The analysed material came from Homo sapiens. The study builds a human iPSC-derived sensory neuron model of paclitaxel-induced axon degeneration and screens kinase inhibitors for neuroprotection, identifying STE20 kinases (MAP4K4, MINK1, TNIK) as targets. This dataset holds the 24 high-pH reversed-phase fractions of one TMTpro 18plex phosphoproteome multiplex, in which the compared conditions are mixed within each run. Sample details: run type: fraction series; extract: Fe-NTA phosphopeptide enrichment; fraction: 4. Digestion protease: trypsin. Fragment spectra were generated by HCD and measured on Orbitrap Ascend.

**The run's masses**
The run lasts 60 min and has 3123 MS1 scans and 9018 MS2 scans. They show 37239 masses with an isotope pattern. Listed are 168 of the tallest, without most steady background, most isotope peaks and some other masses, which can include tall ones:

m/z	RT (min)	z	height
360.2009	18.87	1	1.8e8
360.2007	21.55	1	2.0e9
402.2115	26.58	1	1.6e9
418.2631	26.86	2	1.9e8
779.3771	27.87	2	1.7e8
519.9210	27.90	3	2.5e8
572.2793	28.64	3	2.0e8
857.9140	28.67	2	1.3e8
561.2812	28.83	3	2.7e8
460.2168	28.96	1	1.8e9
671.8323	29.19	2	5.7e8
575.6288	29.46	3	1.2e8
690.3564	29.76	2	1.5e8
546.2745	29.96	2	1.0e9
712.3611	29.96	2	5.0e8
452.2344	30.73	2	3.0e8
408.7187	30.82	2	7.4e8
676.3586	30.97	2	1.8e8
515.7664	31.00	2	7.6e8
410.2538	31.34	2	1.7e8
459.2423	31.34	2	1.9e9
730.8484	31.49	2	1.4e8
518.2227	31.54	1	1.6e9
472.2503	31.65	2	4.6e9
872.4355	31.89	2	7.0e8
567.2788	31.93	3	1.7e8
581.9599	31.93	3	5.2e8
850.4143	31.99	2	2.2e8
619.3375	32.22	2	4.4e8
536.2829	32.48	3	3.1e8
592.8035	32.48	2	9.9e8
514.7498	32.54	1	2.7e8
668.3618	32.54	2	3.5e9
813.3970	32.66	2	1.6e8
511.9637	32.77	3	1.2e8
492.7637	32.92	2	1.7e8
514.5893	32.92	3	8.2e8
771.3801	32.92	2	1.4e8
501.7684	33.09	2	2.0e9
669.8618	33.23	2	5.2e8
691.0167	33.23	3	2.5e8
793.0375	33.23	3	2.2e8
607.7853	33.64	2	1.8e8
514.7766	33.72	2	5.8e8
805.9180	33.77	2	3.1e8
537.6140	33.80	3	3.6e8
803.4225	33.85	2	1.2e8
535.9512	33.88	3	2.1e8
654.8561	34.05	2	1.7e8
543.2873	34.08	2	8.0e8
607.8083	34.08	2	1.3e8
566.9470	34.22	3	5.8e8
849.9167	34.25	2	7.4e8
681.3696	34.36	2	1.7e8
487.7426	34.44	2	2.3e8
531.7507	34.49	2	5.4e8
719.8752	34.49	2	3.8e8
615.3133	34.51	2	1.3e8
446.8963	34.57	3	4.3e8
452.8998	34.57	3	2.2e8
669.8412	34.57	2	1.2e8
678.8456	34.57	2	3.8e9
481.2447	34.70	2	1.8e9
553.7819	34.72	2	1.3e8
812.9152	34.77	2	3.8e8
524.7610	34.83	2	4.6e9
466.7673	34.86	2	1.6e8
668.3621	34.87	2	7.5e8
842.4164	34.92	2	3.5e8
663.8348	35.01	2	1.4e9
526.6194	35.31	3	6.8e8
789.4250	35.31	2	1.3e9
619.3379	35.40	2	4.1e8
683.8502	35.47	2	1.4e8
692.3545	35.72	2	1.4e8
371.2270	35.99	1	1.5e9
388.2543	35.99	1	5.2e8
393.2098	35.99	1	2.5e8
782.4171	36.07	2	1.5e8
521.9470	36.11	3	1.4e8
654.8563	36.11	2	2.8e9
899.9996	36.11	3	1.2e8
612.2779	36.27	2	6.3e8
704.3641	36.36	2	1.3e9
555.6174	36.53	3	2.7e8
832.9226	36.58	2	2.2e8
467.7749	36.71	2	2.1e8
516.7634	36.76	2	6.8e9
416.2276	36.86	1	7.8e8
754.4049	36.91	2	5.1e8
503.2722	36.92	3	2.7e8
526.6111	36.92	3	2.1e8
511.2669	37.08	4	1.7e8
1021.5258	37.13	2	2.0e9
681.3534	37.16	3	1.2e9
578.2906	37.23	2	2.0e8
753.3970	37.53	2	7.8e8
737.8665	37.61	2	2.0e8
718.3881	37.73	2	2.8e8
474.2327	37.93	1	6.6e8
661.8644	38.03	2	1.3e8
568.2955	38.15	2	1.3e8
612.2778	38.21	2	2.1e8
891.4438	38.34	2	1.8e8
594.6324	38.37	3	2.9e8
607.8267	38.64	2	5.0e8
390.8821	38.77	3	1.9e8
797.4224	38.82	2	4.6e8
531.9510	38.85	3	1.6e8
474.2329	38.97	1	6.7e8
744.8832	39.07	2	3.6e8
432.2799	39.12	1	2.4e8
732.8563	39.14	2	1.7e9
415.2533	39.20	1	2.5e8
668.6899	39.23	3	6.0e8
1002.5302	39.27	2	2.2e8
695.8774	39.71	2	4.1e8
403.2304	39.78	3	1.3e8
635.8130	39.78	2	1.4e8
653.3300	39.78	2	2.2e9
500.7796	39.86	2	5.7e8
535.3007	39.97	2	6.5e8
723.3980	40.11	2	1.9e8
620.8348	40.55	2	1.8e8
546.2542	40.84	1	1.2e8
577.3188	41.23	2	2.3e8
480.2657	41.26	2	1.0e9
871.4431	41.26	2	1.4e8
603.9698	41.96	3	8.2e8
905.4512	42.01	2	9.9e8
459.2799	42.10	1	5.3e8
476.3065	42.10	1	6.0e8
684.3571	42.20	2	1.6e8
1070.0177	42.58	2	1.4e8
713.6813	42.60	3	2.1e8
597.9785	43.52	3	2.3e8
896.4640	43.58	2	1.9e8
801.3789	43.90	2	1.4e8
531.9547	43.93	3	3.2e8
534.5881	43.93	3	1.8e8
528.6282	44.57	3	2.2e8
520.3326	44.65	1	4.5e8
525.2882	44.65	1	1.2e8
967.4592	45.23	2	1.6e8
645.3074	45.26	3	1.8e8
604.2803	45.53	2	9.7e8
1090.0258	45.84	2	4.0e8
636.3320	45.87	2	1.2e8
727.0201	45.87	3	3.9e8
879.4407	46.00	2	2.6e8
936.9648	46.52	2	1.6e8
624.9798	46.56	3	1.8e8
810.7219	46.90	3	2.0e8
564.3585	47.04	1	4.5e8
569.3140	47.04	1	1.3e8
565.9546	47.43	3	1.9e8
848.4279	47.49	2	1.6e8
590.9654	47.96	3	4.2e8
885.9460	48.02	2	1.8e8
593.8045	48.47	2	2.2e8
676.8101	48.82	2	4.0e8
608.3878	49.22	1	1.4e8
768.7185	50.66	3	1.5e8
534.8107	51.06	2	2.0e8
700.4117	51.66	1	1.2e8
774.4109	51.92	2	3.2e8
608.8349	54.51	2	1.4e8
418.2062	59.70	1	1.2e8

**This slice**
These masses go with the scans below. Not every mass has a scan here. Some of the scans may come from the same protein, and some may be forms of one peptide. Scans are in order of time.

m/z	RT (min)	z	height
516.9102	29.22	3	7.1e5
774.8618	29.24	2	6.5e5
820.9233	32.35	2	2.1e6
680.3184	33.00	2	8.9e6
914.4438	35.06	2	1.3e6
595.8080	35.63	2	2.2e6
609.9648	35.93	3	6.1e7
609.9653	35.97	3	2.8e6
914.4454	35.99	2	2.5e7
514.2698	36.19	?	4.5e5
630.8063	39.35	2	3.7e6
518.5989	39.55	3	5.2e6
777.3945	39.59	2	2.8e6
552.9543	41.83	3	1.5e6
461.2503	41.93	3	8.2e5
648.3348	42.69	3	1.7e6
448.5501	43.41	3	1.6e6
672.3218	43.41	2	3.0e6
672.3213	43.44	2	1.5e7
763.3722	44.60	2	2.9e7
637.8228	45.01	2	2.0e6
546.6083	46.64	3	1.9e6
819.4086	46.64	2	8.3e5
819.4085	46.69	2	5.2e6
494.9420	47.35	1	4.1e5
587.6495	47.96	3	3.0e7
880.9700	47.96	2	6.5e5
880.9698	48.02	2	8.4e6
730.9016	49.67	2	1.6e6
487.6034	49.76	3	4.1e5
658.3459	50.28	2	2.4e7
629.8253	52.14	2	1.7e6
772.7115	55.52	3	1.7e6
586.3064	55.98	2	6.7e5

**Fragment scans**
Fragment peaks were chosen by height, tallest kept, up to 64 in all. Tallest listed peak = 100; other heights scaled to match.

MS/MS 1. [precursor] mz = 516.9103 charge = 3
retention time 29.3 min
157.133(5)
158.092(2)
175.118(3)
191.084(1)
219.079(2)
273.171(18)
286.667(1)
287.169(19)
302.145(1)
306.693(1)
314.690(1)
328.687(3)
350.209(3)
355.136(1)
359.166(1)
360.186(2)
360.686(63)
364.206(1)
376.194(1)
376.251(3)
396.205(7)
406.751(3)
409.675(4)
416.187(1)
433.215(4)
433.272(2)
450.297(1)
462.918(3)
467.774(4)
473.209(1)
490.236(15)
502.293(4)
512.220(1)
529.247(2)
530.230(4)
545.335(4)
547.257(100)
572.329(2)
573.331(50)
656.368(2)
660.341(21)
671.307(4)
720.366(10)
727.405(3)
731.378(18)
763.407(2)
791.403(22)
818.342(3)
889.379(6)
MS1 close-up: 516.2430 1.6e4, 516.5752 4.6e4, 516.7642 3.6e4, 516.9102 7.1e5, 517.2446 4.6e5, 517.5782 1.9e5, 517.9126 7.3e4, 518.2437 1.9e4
Ranked matches:
1) (+304.21)-AGS(+79.97)AM(+15.99)AIGGGGGSR | 0.99
Annotation: y1-17 at 158.092, y1 at 175.118, internal-AM(+15.99)-28 at 191.084, internal-AM(+15.99) at 219.079, y3-17 at 302.145, y4-17 at 359.166, y4 at 376.194, b1 at 376.251, y5-17 at 416.187, y5 at 433.215, b2 at 433.272, y6-17 at 473.209, y6 at 490.236, b3-98 at 502.293, y7-18 at 529.247, y7-17 at 530.230, y7 at 547.257, b4-98 at 573.331, y8 at 660.341, b4 at 671.307, b5-98 at 720.366, y9 at 731.378, b6-98 at 791.403, b5 at 818.342, b6 at 889.379

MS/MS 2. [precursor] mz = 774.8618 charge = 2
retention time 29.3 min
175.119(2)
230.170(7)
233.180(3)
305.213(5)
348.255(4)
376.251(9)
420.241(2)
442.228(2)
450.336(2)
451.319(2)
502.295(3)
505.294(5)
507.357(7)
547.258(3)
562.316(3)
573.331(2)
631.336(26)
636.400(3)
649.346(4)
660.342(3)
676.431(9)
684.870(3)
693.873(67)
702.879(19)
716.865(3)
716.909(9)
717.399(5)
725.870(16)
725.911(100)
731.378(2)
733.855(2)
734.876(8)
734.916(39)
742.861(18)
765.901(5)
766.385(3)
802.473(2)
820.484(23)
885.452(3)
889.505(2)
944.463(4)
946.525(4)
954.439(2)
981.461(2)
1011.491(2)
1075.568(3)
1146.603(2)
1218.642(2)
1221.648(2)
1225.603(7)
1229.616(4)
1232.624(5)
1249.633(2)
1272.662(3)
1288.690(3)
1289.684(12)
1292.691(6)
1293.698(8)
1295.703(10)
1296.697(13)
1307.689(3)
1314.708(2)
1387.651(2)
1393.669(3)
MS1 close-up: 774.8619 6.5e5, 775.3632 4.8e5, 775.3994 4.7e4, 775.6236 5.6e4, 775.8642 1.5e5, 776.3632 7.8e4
Same neutral mass as scan 1, in a different charge state and at about the same time. Recurring here: that scan's b1, y1, y7, y8 and y9.
Ranked matches:
1) (+304.21)-AGS(+79.97)AM(+15.99)AIGGGGGSR | 0.90
Annotation: y1 at 175.119, intact tag at 305.213, a1 at 348.255, b1 at 376.251, b3-98 at 502.295, y7 at 547.258, b4-98 at 573.331, y8 at 660.342, precursor-98^2 at 725.870, y9 at 731.378, precursor-64^2 at 742.861, y11-64 at 885.452

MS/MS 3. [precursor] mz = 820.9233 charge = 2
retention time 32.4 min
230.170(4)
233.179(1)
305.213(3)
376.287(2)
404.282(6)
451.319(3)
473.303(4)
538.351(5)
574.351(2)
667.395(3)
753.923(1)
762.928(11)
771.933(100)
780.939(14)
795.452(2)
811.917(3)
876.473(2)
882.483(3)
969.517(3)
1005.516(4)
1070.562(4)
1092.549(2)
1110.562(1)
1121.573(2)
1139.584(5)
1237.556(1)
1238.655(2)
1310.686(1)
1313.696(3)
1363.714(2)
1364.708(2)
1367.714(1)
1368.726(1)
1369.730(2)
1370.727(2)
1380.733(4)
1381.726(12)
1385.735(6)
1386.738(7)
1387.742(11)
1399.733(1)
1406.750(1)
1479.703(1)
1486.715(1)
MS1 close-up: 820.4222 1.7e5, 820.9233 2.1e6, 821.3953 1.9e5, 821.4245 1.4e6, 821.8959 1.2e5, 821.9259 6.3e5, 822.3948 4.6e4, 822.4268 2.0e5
Ranked matches:
1) (+304.21)-VS(+79.97)TSSQESK(+304.21) | 0.98
Annotation: intact tag at 305.213, a1 at 376.287, b1 at 404.282, y1 at 451.319, b2-98 at 473.303, y2 at 538.351, b3-98 at 574.351, y3 at 667.395, precursor-98^2 at 771.933, y4 at 795.452, precursor-18^2 at 811.917, b6-98 at 876.473, y5 at 882.483, y6 at 969.517, b7-98 at 1005.516, y7 at 1070.562, b8-98 at 1092.549, y8-98 at 1139.584, y8 at 1237.556

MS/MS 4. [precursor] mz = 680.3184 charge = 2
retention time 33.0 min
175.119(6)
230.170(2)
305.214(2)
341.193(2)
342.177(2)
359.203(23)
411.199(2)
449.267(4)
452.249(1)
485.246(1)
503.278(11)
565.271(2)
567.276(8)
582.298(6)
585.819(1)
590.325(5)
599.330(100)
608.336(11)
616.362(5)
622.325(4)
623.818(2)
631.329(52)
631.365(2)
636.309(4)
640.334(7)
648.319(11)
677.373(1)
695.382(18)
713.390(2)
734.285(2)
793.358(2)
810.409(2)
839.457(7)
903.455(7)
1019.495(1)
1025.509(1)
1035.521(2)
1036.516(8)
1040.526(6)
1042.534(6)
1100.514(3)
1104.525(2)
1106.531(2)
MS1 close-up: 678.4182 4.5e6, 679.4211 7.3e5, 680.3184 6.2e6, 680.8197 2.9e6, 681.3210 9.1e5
Ranked matches:
1) (+304.21)-M(+15.99)DLPGS(+79.97)PSR | 0.99
Annotation: y1 at 175.119, intact tag at 305.214, y3-18 at 341.193, y3-17 at 342.177, y3 at 359.203, b1 at 452.249, y5-98 at 485.246, b2-64 at 503.278, b2 at 567.276, y6-98 at 582.298, b3-64 at 616.362, precursor-98^2 at 631.329, precursor-64^2 at 648.319, y7-98 at 695.382, y7 at 793.358, y8-98 at 810.409, b6-98 at 903.455

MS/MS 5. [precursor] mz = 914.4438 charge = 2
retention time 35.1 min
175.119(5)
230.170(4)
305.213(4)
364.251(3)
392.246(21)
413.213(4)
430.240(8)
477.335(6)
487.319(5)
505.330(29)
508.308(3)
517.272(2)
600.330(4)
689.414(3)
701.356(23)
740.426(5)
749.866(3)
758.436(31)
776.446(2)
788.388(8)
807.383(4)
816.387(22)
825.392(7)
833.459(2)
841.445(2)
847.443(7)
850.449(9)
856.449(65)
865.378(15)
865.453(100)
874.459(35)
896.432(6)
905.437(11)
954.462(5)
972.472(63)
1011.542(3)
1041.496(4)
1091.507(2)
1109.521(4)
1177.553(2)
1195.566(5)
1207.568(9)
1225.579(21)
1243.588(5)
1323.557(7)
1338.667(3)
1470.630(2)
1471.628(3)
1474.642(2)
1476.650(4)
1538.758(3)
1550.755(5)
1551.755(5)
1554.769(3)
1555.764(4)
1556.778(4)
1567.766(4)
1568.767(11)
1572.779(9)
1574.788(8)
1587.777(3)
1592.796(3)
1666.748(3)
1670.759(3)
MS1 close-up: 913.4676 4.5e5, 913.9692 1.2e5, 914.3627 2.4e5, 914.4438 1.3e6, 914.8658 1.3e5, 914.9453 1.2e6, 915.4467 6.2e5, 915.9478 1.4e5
Ranked matches:
1) (+304.21)-SLPSS(+79.97)PSSPSSPASR | 0.95
Annotation: y1 at 175.119, intact tag at 305.213, a1 at 364.251, b1 at 392.246, y4-17 at 413.213, y4 at 430.240, a2 at 477.335, b2-18 at 487.319, b2 at 505.330, y5 at 517.272, b4 at 689.414, y7 at 701.356, b5-98 at 758.436, y8 at 788.388, precursor-98^2 at 865.453, precursor-18^2 at 905.437, y10-18 at 954.462, y10 at 972.472, y11-98 at 1041.496, b8-18 at 1109.521, y13-98 at 1225.579, y13 at 1323.557, y14-98 at 1338.667

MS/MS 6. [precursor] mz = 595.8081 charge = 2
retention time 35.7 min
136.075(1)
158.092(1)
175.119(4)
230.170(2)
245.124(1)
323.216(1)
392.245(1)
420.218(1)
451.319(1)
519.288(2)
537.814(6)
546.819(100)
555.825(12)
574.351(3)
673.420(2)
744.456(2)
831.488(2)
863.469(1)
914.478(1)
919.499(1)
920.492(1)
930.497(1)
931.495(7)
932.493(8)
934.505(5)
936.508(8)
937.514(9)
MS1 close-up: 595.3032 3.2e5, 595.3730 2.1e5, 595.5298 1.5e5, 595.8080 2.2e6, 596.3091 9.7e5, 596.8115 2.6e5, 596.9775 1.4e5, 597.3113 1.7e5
Ranked matches:
1) (+304.21)-SLS(+79.97)VASSR | 0.90
2) (+304.21)-S(+79.97)LSVASSR | 0.05
These differ only in where the modification sits.
Annotation (first sequence): y1-17 at 158.092, y1 at 175.119, y2-17 at 245.124, b1 at 392.245, y4 at 420.218, y5 at 519.288, precursor-98^2 at 546.819, b3-98 at 574.351, b4-98 at 673.420, b5-98 at 744.456, b6-98 at 831.488

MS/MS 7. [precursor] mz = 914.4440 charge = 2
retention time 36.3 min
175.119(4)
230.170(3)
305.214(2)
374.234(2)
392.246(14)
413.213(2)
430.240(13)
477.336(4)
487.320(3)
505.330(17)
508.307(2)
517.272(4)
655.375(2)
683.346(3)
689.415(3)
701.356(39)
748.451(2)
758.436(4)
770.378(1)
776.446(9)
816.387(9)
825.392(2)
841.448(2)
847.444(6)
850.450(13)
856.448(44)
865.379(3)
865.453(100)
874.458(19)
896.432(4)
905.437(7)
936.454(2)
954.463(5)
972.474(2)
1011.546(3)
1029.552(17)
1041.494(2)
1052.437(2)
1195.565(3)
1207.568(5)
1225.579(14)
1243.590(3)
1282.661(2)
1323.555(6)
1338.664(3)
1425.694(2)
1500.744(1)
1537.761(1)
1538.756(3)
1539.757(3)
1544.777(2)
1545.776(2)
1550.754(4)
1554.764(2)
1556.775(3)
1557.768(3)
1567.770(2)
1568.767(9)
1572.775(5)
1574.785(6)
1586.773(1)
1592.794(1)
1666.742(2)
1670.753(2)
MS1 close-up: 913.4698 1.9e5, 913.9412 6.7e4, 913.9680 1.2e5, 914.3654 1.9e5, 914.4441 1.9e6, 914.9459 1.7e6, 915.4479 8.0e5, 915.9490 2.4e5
The same precursor as scan 5. A modification may sit on another residue here, which would move the fragments between the two sites. The peaks in common include scan 5's b1, b2, b4, y1, y4, y5, y7 and y13.
Ranked matches:
1) (+304.21)-SLPSSPSS(+79.97)PSSPASR | 0.95
Annotation: y1 at 175.119, intact tag at 305.214, b1 at 392.246, y4-17 at 413.213, y4 at 430.240, a2 at 477.336, b2-18 at 487.320, b2 at 505.330, y5 at 517.272, y7-18 at 683.346, b4 at 689.415, y7 at 701.356, a5 at 748.451, b5-18 at 758.436, y8-98 at 770.378, b5 at 776.446, precursor-98^2 at 865.453, precursor-18^2 at 905.437, y10-98 at 954.463, b8-98 at 1029.552, y11-98 at 1041.494, y10 at 1052.437, y13-98 at 1225.579, y13 at 1323.555, y14-98 at 1338.664

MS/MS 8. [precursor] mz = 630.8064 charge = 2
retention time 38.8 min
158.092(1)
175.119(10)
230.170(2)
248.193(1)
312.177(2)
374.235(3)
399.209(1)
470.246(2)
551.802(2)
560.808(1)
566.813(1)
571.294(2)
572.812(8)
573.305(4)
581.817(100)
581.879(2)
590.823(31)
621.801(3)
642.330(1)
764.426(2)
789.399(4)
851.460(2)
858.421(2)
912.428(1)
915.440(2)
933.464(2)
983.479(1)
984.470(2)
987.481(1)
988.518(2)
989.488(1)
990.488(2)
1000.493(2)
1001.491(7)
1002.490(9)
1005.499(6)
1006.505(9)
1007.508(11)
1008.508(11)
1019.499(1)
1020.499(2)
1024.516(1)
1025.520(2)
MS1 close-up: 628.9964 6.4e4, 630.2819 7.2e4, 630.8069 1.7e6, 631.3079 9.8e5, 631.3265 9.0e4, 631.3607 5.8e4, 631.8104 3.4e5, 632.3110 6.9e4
Ranked matches:
1) (+304.21)-S(+79.97)FATASHR | 0.99
Annotation: y1-17 at 158.092, y1 at 175.119, y2 at 312.177, y3 at 399.209, y4 at 470.246, y5 at 571.294, precursor-98^2 at 581.817, precursor-18^2 at 621.801, y6 at 642.330, b5-98 at 764.426, y7 at 789.399, b6-98 at 851.460, b7-98 at 988.518

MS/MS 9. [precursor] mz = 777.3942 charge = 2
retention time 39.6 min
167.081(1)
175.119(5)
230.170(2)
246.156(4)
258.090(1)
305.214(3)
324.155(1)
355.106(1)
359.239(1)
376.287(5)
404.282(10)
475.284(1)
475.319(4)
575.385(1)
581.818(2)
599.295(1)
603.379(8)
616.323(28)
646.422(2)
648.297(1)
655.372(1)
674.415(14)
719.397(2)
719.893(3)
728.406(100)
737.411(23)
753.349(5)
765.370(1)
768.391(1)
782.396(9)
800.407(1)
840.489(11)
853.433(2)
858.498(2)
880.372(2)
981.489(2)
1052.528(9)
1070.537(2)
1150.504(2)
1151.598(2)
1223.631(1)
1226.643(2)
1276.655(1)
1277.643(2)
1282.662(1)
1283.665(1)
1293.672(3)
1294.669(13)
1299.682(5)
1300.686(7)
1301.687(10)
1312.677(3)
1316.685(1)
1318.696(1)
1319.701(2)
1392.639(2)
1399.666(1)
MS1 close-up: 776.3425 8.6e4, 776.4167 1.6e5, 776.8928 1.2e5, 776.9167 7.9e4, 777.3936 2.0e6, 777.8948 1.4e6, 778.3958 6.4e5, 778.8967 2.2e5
Ranked matches:
1) (+304.21)-VAQAPS(+79.97)PC(+57.02)IAR | 0.99
Annotation: y1 at 175.119, y2 at 246.156, internal-PC(+57.02) at 258.090, intact tag at 305.214, y3 at 359.239, a1 at 376.287, b1 at 404.282, b2 at 475.319, a3 at 575.385, y5-17 at 599.295, b3 at 603.379, y5 at 616.323, a4 at 646.422, b4 at 674.415, precursor-98^2 at 728.406, precursor-18^2 at 768.391, y7-98 at 782.396, b6-98 at 840.489, y8-98 at 853.433, y7 at 880.372, y9-98 at 981.489, y10-98 at 1052.528, y10 at 1150.504

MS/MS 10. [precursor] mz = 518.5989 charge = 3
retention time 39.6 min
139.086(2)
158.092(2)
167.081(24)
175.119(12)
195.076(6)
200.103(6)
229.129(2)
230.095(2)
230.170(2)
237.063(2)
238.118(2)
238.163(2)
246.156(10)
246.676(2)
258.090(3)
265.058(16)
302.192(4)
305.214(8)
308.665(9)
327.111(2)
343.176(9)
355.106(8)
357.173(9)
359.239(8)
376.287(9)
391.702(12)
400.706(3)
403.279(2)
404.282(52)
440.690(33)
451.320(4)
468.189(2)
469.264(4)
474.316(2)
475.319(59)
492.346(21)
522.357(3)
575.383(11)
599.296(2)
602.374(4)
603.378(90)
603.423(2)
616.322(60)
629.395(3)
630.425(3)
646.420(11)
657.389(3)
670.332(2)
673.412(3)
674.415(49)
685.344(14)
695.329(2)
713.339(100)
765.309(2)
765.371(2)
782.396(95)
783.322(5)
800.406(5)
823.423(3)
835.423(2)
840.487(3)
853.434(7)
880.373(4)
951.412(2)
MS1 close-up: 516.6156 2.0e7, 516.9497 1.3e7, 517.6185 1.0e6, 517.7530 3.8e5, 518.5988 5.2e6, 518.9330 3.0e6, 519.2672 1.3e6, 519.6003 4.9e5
The same neutral mass as scan 9, at another charge and at about the same time. The peaks in common include scan 9's b2, b3, b4, y1, y2, y3, y5 and y7.
Ranked matches:
1) (+304.21)-VAQAPS(+79.97)PC(+57.02)IAR | 0.99
Annotation: y1-17 at 158.092, y1 at 175.119, internal-AQ at 200.103, y2-17 at 229.129, internal-PC(+57.02)-28 at 230.095, internal-PS(+79.97)-28 at 237.063, y2 at 246.156, internal-PC(+57.02) at 258.090, internal-PS(+79.97) at 265.058, intact tag at 305.214, y5^2 at 308.665, y6-98^2 at 343.176, y3 at 359.239, a1 at 376.287, y7-98^2 at 391.702, b1 at 404.282, y7^2 at 440.690, b2 at 475.319, a3 at 575.383, y5-17 at 599.296, b3 at 603.378, y5 at 616.322, a4 at 646.420, b4-17 at 657.389, b4 at 674.415, y6-98 at 685.344, y6-18 at 765.309, y7-98 at 782.396, y6 at 783.322, b6-98 at 840.487, y8-98 at 853.434, y7 at 880.373, y8 at 951.412

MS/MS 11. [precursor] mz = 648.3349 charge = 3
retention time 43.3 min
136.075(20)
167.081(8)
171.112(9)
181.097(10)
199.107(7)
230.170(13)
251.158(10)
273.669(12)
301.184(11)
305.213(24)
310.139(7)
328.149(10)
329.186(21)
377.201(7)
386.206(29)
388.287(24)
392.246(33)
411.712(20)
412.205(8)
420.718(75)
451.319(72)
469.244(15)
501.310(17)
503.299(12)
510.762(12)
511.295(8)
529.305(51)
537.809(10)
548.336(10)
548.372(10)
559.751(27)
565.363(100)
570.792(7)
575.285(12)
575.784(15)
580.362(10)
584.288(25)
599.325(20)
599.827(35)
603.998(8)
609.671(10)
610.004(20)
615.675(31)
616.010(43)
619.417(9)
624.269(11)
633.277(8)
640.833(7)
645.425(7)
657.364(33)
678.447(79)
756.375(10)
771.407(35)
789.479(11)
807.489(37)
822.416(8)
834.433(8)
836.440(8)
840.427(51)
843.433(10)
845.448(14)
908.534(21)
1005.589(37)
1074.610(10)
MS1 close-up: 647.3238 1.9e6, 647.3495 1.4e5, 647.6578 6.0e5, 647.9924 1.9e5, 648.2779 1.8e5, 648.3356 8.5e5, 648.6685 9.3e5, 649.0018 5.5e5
Ranked matches:
1) (+304.21)-SHQNS(+79.97)PTELNK(+304.21) | 0.99
Annotation: internal-PT-28 at 171.112, internal-PT-18 at 181.097, internal-PT at 199.107, intact tag at 305.213, internal-PTE-18 at 310.139, internal-PTE at 328.149, b3^2 at 329.186, b4-18^2 at 377.201, b4^2 at 386.206, b1 at 392.246, b5-98^2 at 420.718, y1 at 451.319, b6-98^2 at 469.244, a2 at 501.310, y6^2 at 503.299, b2-18 at 511.295, b2 at 529.305, y7-98^2 at 537.809, y2-17 at 548.336, b7-18^2 at 559.751, y2 at 565.363, b8-98^2 at 584.288, precursor-98^3 at 615.675, precursor-98^3 13C at 616.010, b8-18^2 at 624.269, b8^2 at 633.277, b9-98^2 at 640.833, b3 at 657.364, y3 at 678.447, b4 at 771.407, y4-18 at 789.479, y4 at 807.489, b5-98 at 840.427, y5 at 908.534, y6 at 1005.589, y7-98 at 1074.610

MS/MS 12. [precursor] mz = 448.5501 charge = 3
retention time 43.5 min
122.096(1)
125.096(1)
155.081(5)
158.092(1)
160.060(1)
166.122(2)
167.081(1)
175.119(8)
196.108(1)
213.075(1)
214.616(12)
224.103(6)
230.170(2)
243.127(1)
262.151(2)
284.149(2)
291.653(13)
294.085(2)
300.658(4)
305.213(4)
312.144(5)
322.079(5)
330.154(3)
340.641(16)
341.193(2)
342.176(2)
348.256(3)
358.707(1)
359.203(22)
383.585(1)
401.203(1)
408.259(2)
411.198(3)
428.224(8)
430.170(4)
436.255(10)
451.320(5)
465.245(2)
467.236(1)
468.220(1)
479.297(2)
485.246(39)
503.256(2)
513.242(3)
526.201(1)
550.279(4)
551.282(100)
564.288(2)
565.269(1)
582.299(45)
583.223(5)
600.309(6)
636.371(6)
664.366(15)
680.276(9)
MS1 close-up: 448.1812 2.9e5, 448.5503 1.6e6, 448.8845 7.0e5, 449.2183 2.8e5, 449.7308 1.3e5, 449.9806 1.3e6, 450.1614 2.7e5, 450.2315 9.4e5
Compared with scan 4, this peptide measures about 15.99 Da lighter. Shared peaks include scan 4's y1 and y3. Shifted by that mass: scan 4's b1 to 436.255, b2 to 551.282.
Ranked matches:
1) (+304.21)-MDLPGS(+79.97)PSR | 0.99
Annotation: internal-PG at 155.081, y1-17 at 158.092, y1 at 175.119, y4-98^2 at 214.616, y5-98^2 at 243.127, y2 at 262.151, y6-98^2 at 291.653, intact tag at 305.213, internal-PGS(+79.97) at 322.079, y6^2 at 340.641, y3-18 at 341.193, y3-17 at 342.176, y3 at 359.203, a1 at 408.259, y4-98 at 428.224, b1 at 436.255, y5-98 at 485.246, y4 at 526.201, b2 at 551.282, y6-98 at 582.299, y5 at 583.223, a3 at 636.371, b3 at 664.366, y6 at 680.276

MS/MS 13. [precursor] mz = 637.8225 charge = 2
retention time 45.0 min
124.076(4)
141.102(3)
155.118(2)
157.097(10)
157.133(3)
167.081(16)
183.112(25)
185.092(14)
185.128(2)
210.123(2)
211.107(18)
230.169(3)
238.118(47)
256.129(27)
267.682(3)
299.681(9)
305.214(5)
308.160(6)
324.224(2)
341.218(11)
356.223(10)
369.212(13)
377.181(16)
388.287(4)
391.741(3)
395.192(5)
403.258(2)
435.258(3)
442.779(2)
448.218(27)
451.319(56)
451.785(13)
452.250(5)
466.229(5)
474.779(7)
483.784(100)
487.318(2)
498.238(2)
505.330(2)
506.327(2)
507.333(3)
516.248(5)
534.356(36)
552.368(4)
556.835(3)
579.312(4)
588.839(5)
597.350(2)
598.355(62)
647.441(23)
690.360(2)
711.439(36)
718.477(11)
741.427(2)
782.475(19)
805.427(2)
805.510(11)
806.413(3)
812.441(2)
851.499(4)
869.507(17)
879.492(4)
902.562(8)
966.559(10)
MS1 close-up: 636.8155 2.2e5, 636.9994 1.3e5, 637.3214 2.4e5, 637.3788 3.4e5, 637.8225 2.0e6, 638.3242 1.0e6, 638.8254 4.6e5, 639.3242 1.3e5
Ranked matches:
1) (+42.01)-S(+79.97)VPSALM(+15.99)K(+304.21) | 0.99
Annotation: internal-PS-28 at 157.097, internal-AL-28 at 157.133, internal-PS-18 at 167.081, internal-PS at 185.092, internal-AL at 185.128, b2-98 at 211.107, internal-PSA-18 at 238.118, internal-PSA at 256.129, intact tag at 305.214, b3-98 at 308.160, internal-PSAL at 369.212, y4^2 at 391.741, b4-98 at 395.192, y5-64^2 at 403.258, y5^2 at 435.258, y1 at 451.319, y6-64^2 at 451.785, b5-98 at 466.229, y6-18^2 at 474.779, y6^2 at 483.784, internal-PSALM(+15.99) at 516.248, y2-64 at 534.356, b6-98 at 579.312, precursor-98^2 at 588.839, y2 at 598.355, y3-64 at 647.441, y3 at 711.439, y4-64 at 718.477, y4 at 782.475, y5-64 at 805.510, y5-18 at 851.499, y5 at 869.507, y6-64 at 902.562, y6 at 966.559

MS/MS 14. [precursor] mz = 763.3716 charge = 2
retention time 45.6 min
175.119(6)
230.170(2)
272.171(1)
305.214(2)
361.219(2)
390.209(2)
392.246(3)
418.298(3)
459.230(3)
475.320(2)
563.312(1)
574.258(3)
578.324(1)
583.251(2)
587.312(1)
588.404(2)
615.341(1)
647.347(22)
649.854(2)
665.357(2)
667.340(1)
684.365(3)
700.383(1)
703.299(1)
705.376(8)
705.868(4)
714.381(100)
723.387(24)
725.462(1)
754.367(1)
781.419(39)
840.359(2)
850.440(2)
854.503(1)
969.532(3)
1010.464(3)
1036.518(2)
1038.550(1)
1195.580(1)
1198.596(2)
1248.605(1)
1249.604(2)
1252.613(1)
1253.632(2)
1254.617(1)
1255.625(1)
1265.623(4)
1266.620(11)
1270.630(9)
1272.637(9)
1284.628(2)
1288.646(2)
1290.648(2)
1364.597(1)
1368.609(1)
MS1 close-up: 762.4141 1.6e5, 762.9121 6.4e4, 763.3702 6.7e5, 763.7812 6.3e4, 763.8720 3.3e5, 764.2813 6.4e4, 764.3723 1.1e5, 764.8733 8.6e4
Ranked matches:
1) (+304.21)-LGIHEDS(+79.97)TNR | 0.98
Annotation: y1 at 175.119, intact tag at 305.214, y3 at 390.209, b1 at 418.298, y4-98 at 459.230, b2 at 475.320, y5-98 at 574.258, b3 at 588.404, y6-98 at 703.299, precursor-98^2 at 714.381, b4 at 725.462, precursor-18^2 at 754.367, y7-98 at 840.359, b5 at 854.503, b6 at 969.532, y9-98 at 1010.464, b7-98 at 1038.550, b9-98 at 1253.632

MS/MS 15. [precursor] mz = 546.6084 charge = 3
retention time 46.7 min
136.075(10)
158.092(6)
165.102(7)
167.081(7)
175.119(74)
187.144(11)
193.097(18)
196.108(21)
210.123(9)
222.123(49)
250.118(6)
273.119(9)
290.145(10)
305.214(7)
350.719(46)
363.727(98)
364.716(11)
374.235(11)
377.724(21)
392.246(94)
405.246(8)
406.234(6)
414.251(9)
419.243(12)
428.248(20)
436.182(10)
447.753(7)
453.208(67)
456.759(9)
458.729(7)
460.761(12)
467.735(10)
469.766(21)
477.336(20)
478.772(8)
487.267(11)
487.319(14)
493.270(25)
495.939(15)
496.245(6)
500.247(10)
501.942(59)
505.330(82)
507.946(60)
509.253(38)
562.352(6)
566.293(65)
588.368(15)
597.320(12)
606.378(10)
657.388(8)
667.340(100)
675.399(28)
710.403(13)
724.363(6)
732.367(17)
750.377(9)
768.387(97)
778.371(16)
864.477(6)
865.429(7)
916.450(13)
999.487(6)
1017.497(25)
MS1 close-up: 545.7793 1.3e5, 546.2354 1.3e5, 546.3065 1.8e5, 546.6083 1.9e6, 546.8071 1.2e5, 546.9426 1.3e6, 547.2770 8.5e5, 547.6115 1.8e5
Ranked matches:
1) (+304.21)-SITS(+79.97)PTTLYDR | 0.98
Annotation: imm Y at 136.075, y1-17 at 158.092, y1 at 175.119, y2-17 at 273.119, y2 at 290.145, intact tag at 305.214, b1 at 392.246, y3-17 at 436.182, y3 at 453.208, y8-98^2 at 467.735, a2 at 477.336, b2-18 at 487.319, b2 at 505.330, y4 at 566.293, b3-18 at 588.368, b3 at 606.378, y5 at 667.340, b4-98 at 675.399, y6-18 at 750.377, y6 at 768.387

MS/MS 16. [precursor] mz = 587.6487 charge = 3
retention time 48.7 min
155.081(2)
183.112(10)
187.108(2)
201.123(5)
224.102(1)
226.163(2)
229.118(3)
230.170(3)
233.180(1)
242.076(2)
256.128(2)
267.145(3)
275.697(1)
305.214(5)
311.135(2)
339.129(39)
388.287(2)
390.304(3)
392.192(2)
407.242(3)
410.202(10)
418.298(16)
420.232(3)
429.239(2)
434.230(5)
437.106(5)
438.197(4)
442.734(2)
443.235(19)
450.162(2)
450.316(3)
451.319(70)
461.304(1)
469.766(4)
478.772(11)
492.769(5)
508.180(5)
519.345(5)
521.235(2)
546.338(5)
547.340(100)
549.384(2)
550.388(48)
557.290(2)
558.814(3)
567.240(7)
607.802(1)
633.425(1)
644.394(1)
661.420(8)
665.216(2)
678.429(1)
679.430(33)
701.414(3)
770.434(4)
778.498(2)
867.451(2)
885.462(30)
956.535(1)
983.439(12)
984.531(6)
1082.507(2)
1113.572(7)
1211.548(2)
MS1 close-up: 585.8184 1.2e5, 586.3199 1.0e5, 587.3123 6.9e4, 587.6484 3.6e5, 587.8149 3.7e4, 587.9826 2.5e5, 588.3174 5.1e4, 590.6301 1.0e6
Ranked matches:
1) (+304.21)-LEPGS(+79.97)DVEVK(+304.21) | 0.99
Annotation: internal-PG at 155.081, internal-VE-28 at 201.123, y1^2 at 226.163, internal-VE at 229.118, y2^2 at 275.697, intact tag at 305.214, a1 at 390.304, b1 at 418.298, internal-PGS(+79.97)D at 437.106, y1 at 451.319, a2 at 519.345, b2 at 547.340, y2 at 550.388, y8-98^2 at 558.814, y8^2 at 607.802, b3 at 644.394, y3-18 at 661.420, internal-PGS(+79.97)DVE at 665.216, y3 at 679.430, b4 at 701.414, b5-98 at 770.434, y4 at 778.498, b6-98 at 885.462, b6 at 983.439, b7-98 at 984.531, b7 at 1082.507, b8-98 at 1113.572, b8 at 1211.548

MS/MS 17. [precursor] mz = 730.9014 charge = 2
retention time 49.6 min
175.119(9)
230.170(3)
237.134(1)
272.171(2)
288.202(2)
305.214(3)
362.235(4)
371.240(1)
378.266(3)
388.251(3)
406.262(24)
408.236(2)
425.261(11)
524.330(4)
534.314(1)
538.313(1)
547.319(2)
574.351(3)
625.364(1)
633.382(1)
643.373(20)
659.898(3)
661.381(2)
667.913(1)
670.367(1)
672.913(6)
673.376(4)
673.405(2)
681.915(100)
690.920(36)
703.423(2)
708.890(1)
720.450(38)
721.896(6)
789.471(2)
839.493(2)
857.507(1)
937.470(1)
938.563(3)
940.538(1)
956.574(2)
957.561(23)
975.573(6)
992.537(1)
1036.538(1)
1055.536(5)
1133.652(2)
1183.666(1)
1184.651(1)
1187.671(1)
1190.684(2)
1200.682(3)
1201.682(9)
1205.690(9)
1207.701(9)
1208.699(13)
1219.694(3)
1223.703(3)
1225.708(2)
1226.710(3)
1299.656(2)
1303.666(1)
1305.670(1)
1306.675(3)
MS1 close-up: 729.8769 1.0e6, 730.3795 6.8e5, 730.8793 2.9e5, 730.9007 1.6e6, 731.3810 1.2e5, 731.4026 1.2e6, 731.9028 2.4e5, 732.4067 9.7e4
Ranked matches:
1) (+304.21)-TPAS(+79.97)PVVHIR | 0.99
Annotation: y1 at 175.119, internal-VH at 237.134, y2 at 288.202, intact tag at 305.214, a1 at 378.266, b1 at 406.262, y3-17 at 408.236, y3 at 425.261, y4 at 524.330, b8-98^2 at 538.313, b3 at 574.351, b4-98 at 643.373, precursor-98^2 at 681.915, y6-17 at 703.423, y6 at 720.450, precursor-18^2 at 721.896, y7-98 at 789.471, b6-98 at 839.493, b6 at 937.470, b7-98 at 938.563, y9-98 at 957.561, b7 at 1036.538, y9 at 1055.536

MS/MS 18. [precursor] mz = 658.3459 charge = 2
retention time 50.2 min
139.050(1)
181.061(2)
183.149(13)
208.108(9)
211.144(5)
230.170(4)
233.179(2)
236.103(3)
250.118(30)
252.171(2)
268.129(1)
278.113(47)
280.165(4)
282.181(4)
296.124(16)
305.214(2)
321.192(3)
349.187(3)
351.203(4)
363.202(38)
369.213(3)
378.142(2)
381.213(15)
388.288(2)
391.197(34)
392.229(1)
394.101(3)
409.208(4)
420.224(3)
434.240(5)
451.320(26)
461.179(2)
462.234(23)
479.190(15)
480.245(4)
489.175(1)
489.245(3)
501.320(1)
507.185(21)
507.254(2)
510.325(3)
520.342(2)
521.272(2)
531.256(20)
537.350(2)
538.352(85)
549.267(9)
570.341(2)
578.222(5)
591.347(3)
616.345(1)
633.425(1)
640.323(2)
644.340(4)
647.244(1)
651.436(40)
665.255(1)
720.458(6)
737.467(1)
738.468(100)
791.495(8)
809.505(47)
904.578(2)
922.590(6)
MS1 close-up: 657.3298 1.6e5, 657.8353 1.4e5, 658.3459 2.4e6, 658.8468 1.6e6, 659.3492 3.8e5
Ranked matches:
1) (+42.01)-SS(+79.97)PLASLSK(+304.21) | 0.95
Annotation: internal-PL-28 at 183.149, internal-PL at 211.144, internal-PLA at 282.181, b3-98 at 296.124, intact tag at 305.214, internal-PLAS at 369.213, internal-S(+79.97)PL at 378.142, b3 at 394.101, b4-98 at 409.208, y1 at 451.320, a4 at 479.190, b5-98 at 480.245, b4-18 at 489.175, y7-18^2 at 501.320, b4 at 507.185, y7^2 at 510.325, y2-18 at 520.342, y2 at 538.352, b5 at 578.222, y3-18 at 633.425, b6-18 at 647.244, y3 at 651.436, b6 at 665.255, y4-18 at 720.458, y4 at 738.468, y5-18 at 791.495, y5 at 809.505, y6-18 at 904.578, y6 at 922.590

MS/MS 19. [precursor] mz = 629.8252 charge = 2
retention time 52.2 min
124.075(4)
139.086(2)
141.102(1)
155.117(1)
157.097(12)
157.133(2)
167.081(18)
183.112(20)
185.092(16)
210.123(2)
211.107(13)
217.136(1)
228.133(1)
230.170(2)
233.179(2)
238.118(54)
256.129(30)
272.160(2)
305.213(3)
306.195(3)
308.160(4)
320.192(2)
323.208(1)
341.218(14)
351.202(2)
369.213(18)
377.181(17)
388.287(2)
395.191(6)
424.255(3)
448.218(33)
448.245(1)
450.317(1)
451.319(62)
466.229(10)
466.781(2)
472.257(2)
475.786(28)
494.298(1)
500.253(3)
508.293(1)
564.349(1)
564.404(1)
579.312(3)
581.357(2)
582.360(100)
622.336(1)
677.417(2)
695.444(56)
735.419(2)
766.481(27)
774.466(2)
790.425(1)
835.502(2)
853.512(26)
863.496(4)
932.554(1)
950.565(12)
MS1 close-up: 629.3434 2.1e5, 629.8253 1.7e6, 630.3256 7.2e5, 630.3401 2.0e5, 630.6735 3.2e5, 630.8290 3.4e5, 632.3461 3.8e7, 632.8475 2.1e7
Compared with scan 13, this peptide measures about 15.99 Da lighter. The peaks in common include that scan's y1. Moved by the same mass: that scan's y2 to 582.360, y3 to 695.444, y4 to 766.481, y5 to 853.512, y6 to 950.565.
Ranked matches:
1) (+42.01)-S(+79.97)VPSALMK(+304.21) | 0.99
Annotation: internal-PS-28 at 157.097, internal-PS-18 at 167.081, internal-PS at 185.092, b2-98 at 211.107, internal-PSA-18 at 238.118, internal-PSA at 256.129, internal-SAL at 272.160, intact tag at 305.213, b3-98 at 308.160, internal-PSAL at 369.213, b4-98 at 395.191, y1 at 451.319, b5-98 at 466.229, y6-18^2 at 466.781, y6^2 at 475.786, internal-PSALM at 500.253, y2-18 at 564.349, b6-98 at 579.312, y2 at 582.360, y3 at 695.444, y4 at 766.481, y5-18 at 835.502, y5 at 853.512, y6-18 at 932.554, y6 at 950.565

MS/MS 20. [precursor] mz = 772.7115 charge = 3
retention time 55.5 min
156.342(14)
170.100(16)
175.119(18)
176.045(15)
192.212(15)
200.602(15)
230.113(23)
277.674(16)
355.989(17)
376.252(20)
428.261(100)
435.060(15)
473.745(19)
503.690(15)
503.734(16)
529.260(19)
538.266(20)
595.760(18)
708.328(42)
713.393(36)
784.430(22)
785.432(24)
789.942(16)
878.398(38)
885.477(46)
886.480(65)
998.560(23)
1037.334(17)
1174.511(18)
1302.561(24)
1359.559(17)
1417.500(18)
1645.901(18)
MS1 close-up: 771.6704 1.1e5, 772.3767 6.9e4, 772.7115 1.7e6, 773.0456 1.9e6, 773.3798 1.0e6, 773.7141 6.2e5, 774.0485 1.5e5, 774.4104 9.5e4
Ranked matches:
1) (+304.21)-AC(+57.02)GDS(+79.97)TLTQITAGLDPVGR | 0.55
2) (+304.21)-AC(+57.02)GDST(+79.97)LTQITAGLDPVGR | 0.25
3) (+304.21)-AC(+57.02)GDSTLT(+79.97)QITAGLDPVGR | 0.15
These differ only in where the modification sits.
Annotation (first sequence): y1 at 175.119, internal-TQ at 230.113, b1 at 376.252, y4 at 428.261, b4 at 708.328, y7 at 713.393, y8 at 784.430, b6-98 at 878.398, y9 at 885.477, y10 at 998.560

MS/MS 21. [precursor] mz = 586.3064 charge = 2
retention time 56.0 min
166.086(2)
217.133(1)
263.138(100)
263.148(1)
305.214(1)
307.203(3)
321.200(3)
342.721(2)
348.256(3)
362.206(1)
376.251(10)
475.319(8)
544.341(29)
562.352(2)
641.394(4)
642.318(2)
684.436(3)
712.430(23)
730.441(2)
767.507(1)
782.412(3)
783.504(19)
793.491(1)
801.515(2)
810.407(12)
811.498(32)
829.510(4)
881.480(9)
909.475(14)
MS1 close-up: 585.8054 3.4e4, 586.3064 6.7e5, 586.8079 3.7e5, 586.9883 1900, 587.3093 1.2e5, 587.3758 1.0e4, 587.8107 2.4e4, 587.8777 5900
Ranked matches:
1) (+304.21)-AVS(+79.97)PAVPF | 0.99
Annotation: y1 at 166.086, y2 at 263.138, intact tag at 305.214, a1 at 348.256, y3 at 362.206, b1 at 376.251, b2 at 475.319, b3-98 at 544.341, b4-98 at 641.394, b3 at 642.318, b5-98 at 712.430, a5 at 782.412, b5 at 810.407, b6-98 at 811.498, a6 at 881.480, b6 at 909.475

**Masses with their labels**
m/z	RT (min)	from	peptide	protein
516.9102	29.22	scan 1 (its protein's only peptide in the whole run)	(+304.21)-AGS(+79.97)AM(+15.99)AIGGGGGSR	FOXO3B (rests on one peptide)
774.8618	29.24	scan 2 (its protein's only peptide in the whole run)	(+304.21)-AGS(+79.97)AM(+15.99)AIGGGGGSR	FOXO3B (rests on one peptide)
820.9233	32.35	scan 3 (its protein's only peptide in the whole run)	(+304.21)-VS(+79.97)TSSQESK(+304.21)	ZC3H14 (rests on one peptide)
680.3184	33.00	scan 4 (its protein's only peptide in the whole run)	(+304.21)-M(+15.99)DLPGS(+79.97)PSR	TTBK1 (rests on one peptide)
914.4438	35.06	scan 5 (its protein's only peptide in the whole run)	(+304.21)-SLPSS(+79.97)PSSPSSPASR	SNCAIP (rests on one peptide)
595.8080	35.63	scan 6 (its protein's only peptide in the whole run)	(+304.21)-SLS(+79.97)VASSR (site uncertain)	GPR179 (rests on one peptide)
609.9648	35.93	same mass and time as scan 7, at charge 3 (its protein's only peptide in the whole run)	(+304.21)-SLPSSPSS(+79.97)PSSPASR	SNCAIP (rests on one peptide)
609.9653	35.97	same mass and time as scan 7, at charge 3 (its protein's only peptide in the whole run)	(+304.21)-SLPSSPSS(+79.97)PSSPASR	SNCAIP (rests on one peptide)
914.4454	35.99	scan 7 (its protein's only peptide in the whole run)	(+304.21)-SLPSSPSS(+79.97)PSSPASR	SNCAIP (rests on one peptide)
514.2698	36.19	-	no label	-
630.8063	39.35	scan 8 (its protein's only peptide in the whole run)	(+304.21)-S(+79.97)FATASHR	BCLAF1 (rests on one peptide)
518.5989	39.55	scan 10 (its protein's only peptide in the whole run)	(+304.21)-VAQAPS(+79.97)PC(+57.02)IAR	AFF1 (rests on one peptide)
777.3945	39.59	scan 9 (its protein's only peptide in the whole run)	(+304.21)-VAQAPS(+79.97)PC(+57.02)IAR	AFF1 (rests on one peptide)
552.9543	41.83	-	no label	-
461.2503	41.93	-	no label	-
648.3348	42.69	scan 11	(+304.21)-SHQNS(+79.97)PTELNK(+304.21)	RBL2
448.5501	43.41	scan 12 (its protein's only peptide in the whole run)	(+304.21)-MDLPGS(+79.97)PSR	TTBK1 (rests on one peptide)
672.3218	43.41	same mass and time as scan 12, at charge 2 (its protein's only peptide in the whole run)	(+304.21)-MDLPGS(+79.97)PSR	TTBK1 (rests on one peptide)
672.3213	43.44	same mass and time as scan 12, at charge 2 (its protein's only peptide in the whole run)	(+304.21)-MDLPGS(+79.97)PSR	TTBK1 (rests on one peptide)
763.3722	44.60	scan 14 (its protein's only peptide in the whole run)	(+304.21)-LGIHEDS(+79.97)TNR	HSP90AB1 (rests on one peptide)
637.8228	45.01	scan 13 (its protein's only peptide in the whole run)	(+42.01)-S(+79.97)VPSALM(+15.99)K(+304.21)	MFAP1 (rests on one peptide)
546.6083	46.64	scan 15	(+304.21)-SITS(+79.97)PTTLYDR	RBL2
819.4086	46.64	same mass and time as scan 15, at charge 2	(+304.21)-SITS(+79.97)PTTLYDR	RBL2
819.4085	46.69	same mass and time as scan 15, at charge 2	(+304.21)-SITS(+79.97)PTTLYDR	RBL2
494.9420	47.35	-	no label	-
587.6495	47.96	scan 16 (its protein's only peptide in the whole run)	(+304.21)-LEPGS(+79.97)DVEVK(+304.21)	ATAD2B (rests on one peptide)
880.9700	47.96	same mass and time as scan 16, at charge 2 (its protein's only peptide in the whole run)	(+304.21)-LEPGS(+79.97)DVEVK(+304.21)	ATAD2B (rests on one peptide)
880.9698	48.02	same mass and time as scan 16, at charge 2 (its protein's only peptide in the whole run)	(+304.21)-LEPGS(+79.97)DVEVK(+304.21)	ATAD2B (rests on one peptide)
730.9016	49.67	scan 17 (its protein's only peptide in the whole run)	(+304.21)-TPAS(+79.97)PVVHIR	HNRNPL (rests on one peptide)
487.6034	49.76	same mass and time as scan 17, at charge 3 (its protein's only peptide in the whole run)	(+304.21)-TPAS(+79.97)PVVHIR	HNRNPL (rests on one peptide)
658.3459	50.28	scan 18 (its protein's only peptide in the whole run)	(+42.01)-SS(+79.97)PLASLSK(+304.21)	UBXN11 (rests on one peptide)
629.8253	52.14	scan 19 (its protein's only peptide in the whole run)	(+42.01)-S(+79.97)VPSALMK(+304.21)	MFAP1 (rests on one peptide)
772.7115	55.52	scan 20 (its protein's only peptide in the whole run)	(+304.21)-AC(+57.02)GDS(+79.97)TLTQITAGLDPVGR (site uncertain)	GNB2 (rests on one peptide)
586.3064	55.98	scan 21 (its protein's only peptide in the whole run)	(+304.21)-AVS(+79.97)PAVPF	CIC (rests on one peptide)

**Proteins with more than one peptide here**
- Scans 11 and 15: 2 peptides of Retinoblastoma-like protein 2 (RBL2, Q08999). These scans cover residues 659-669 and 948-958 of its 1139 residues.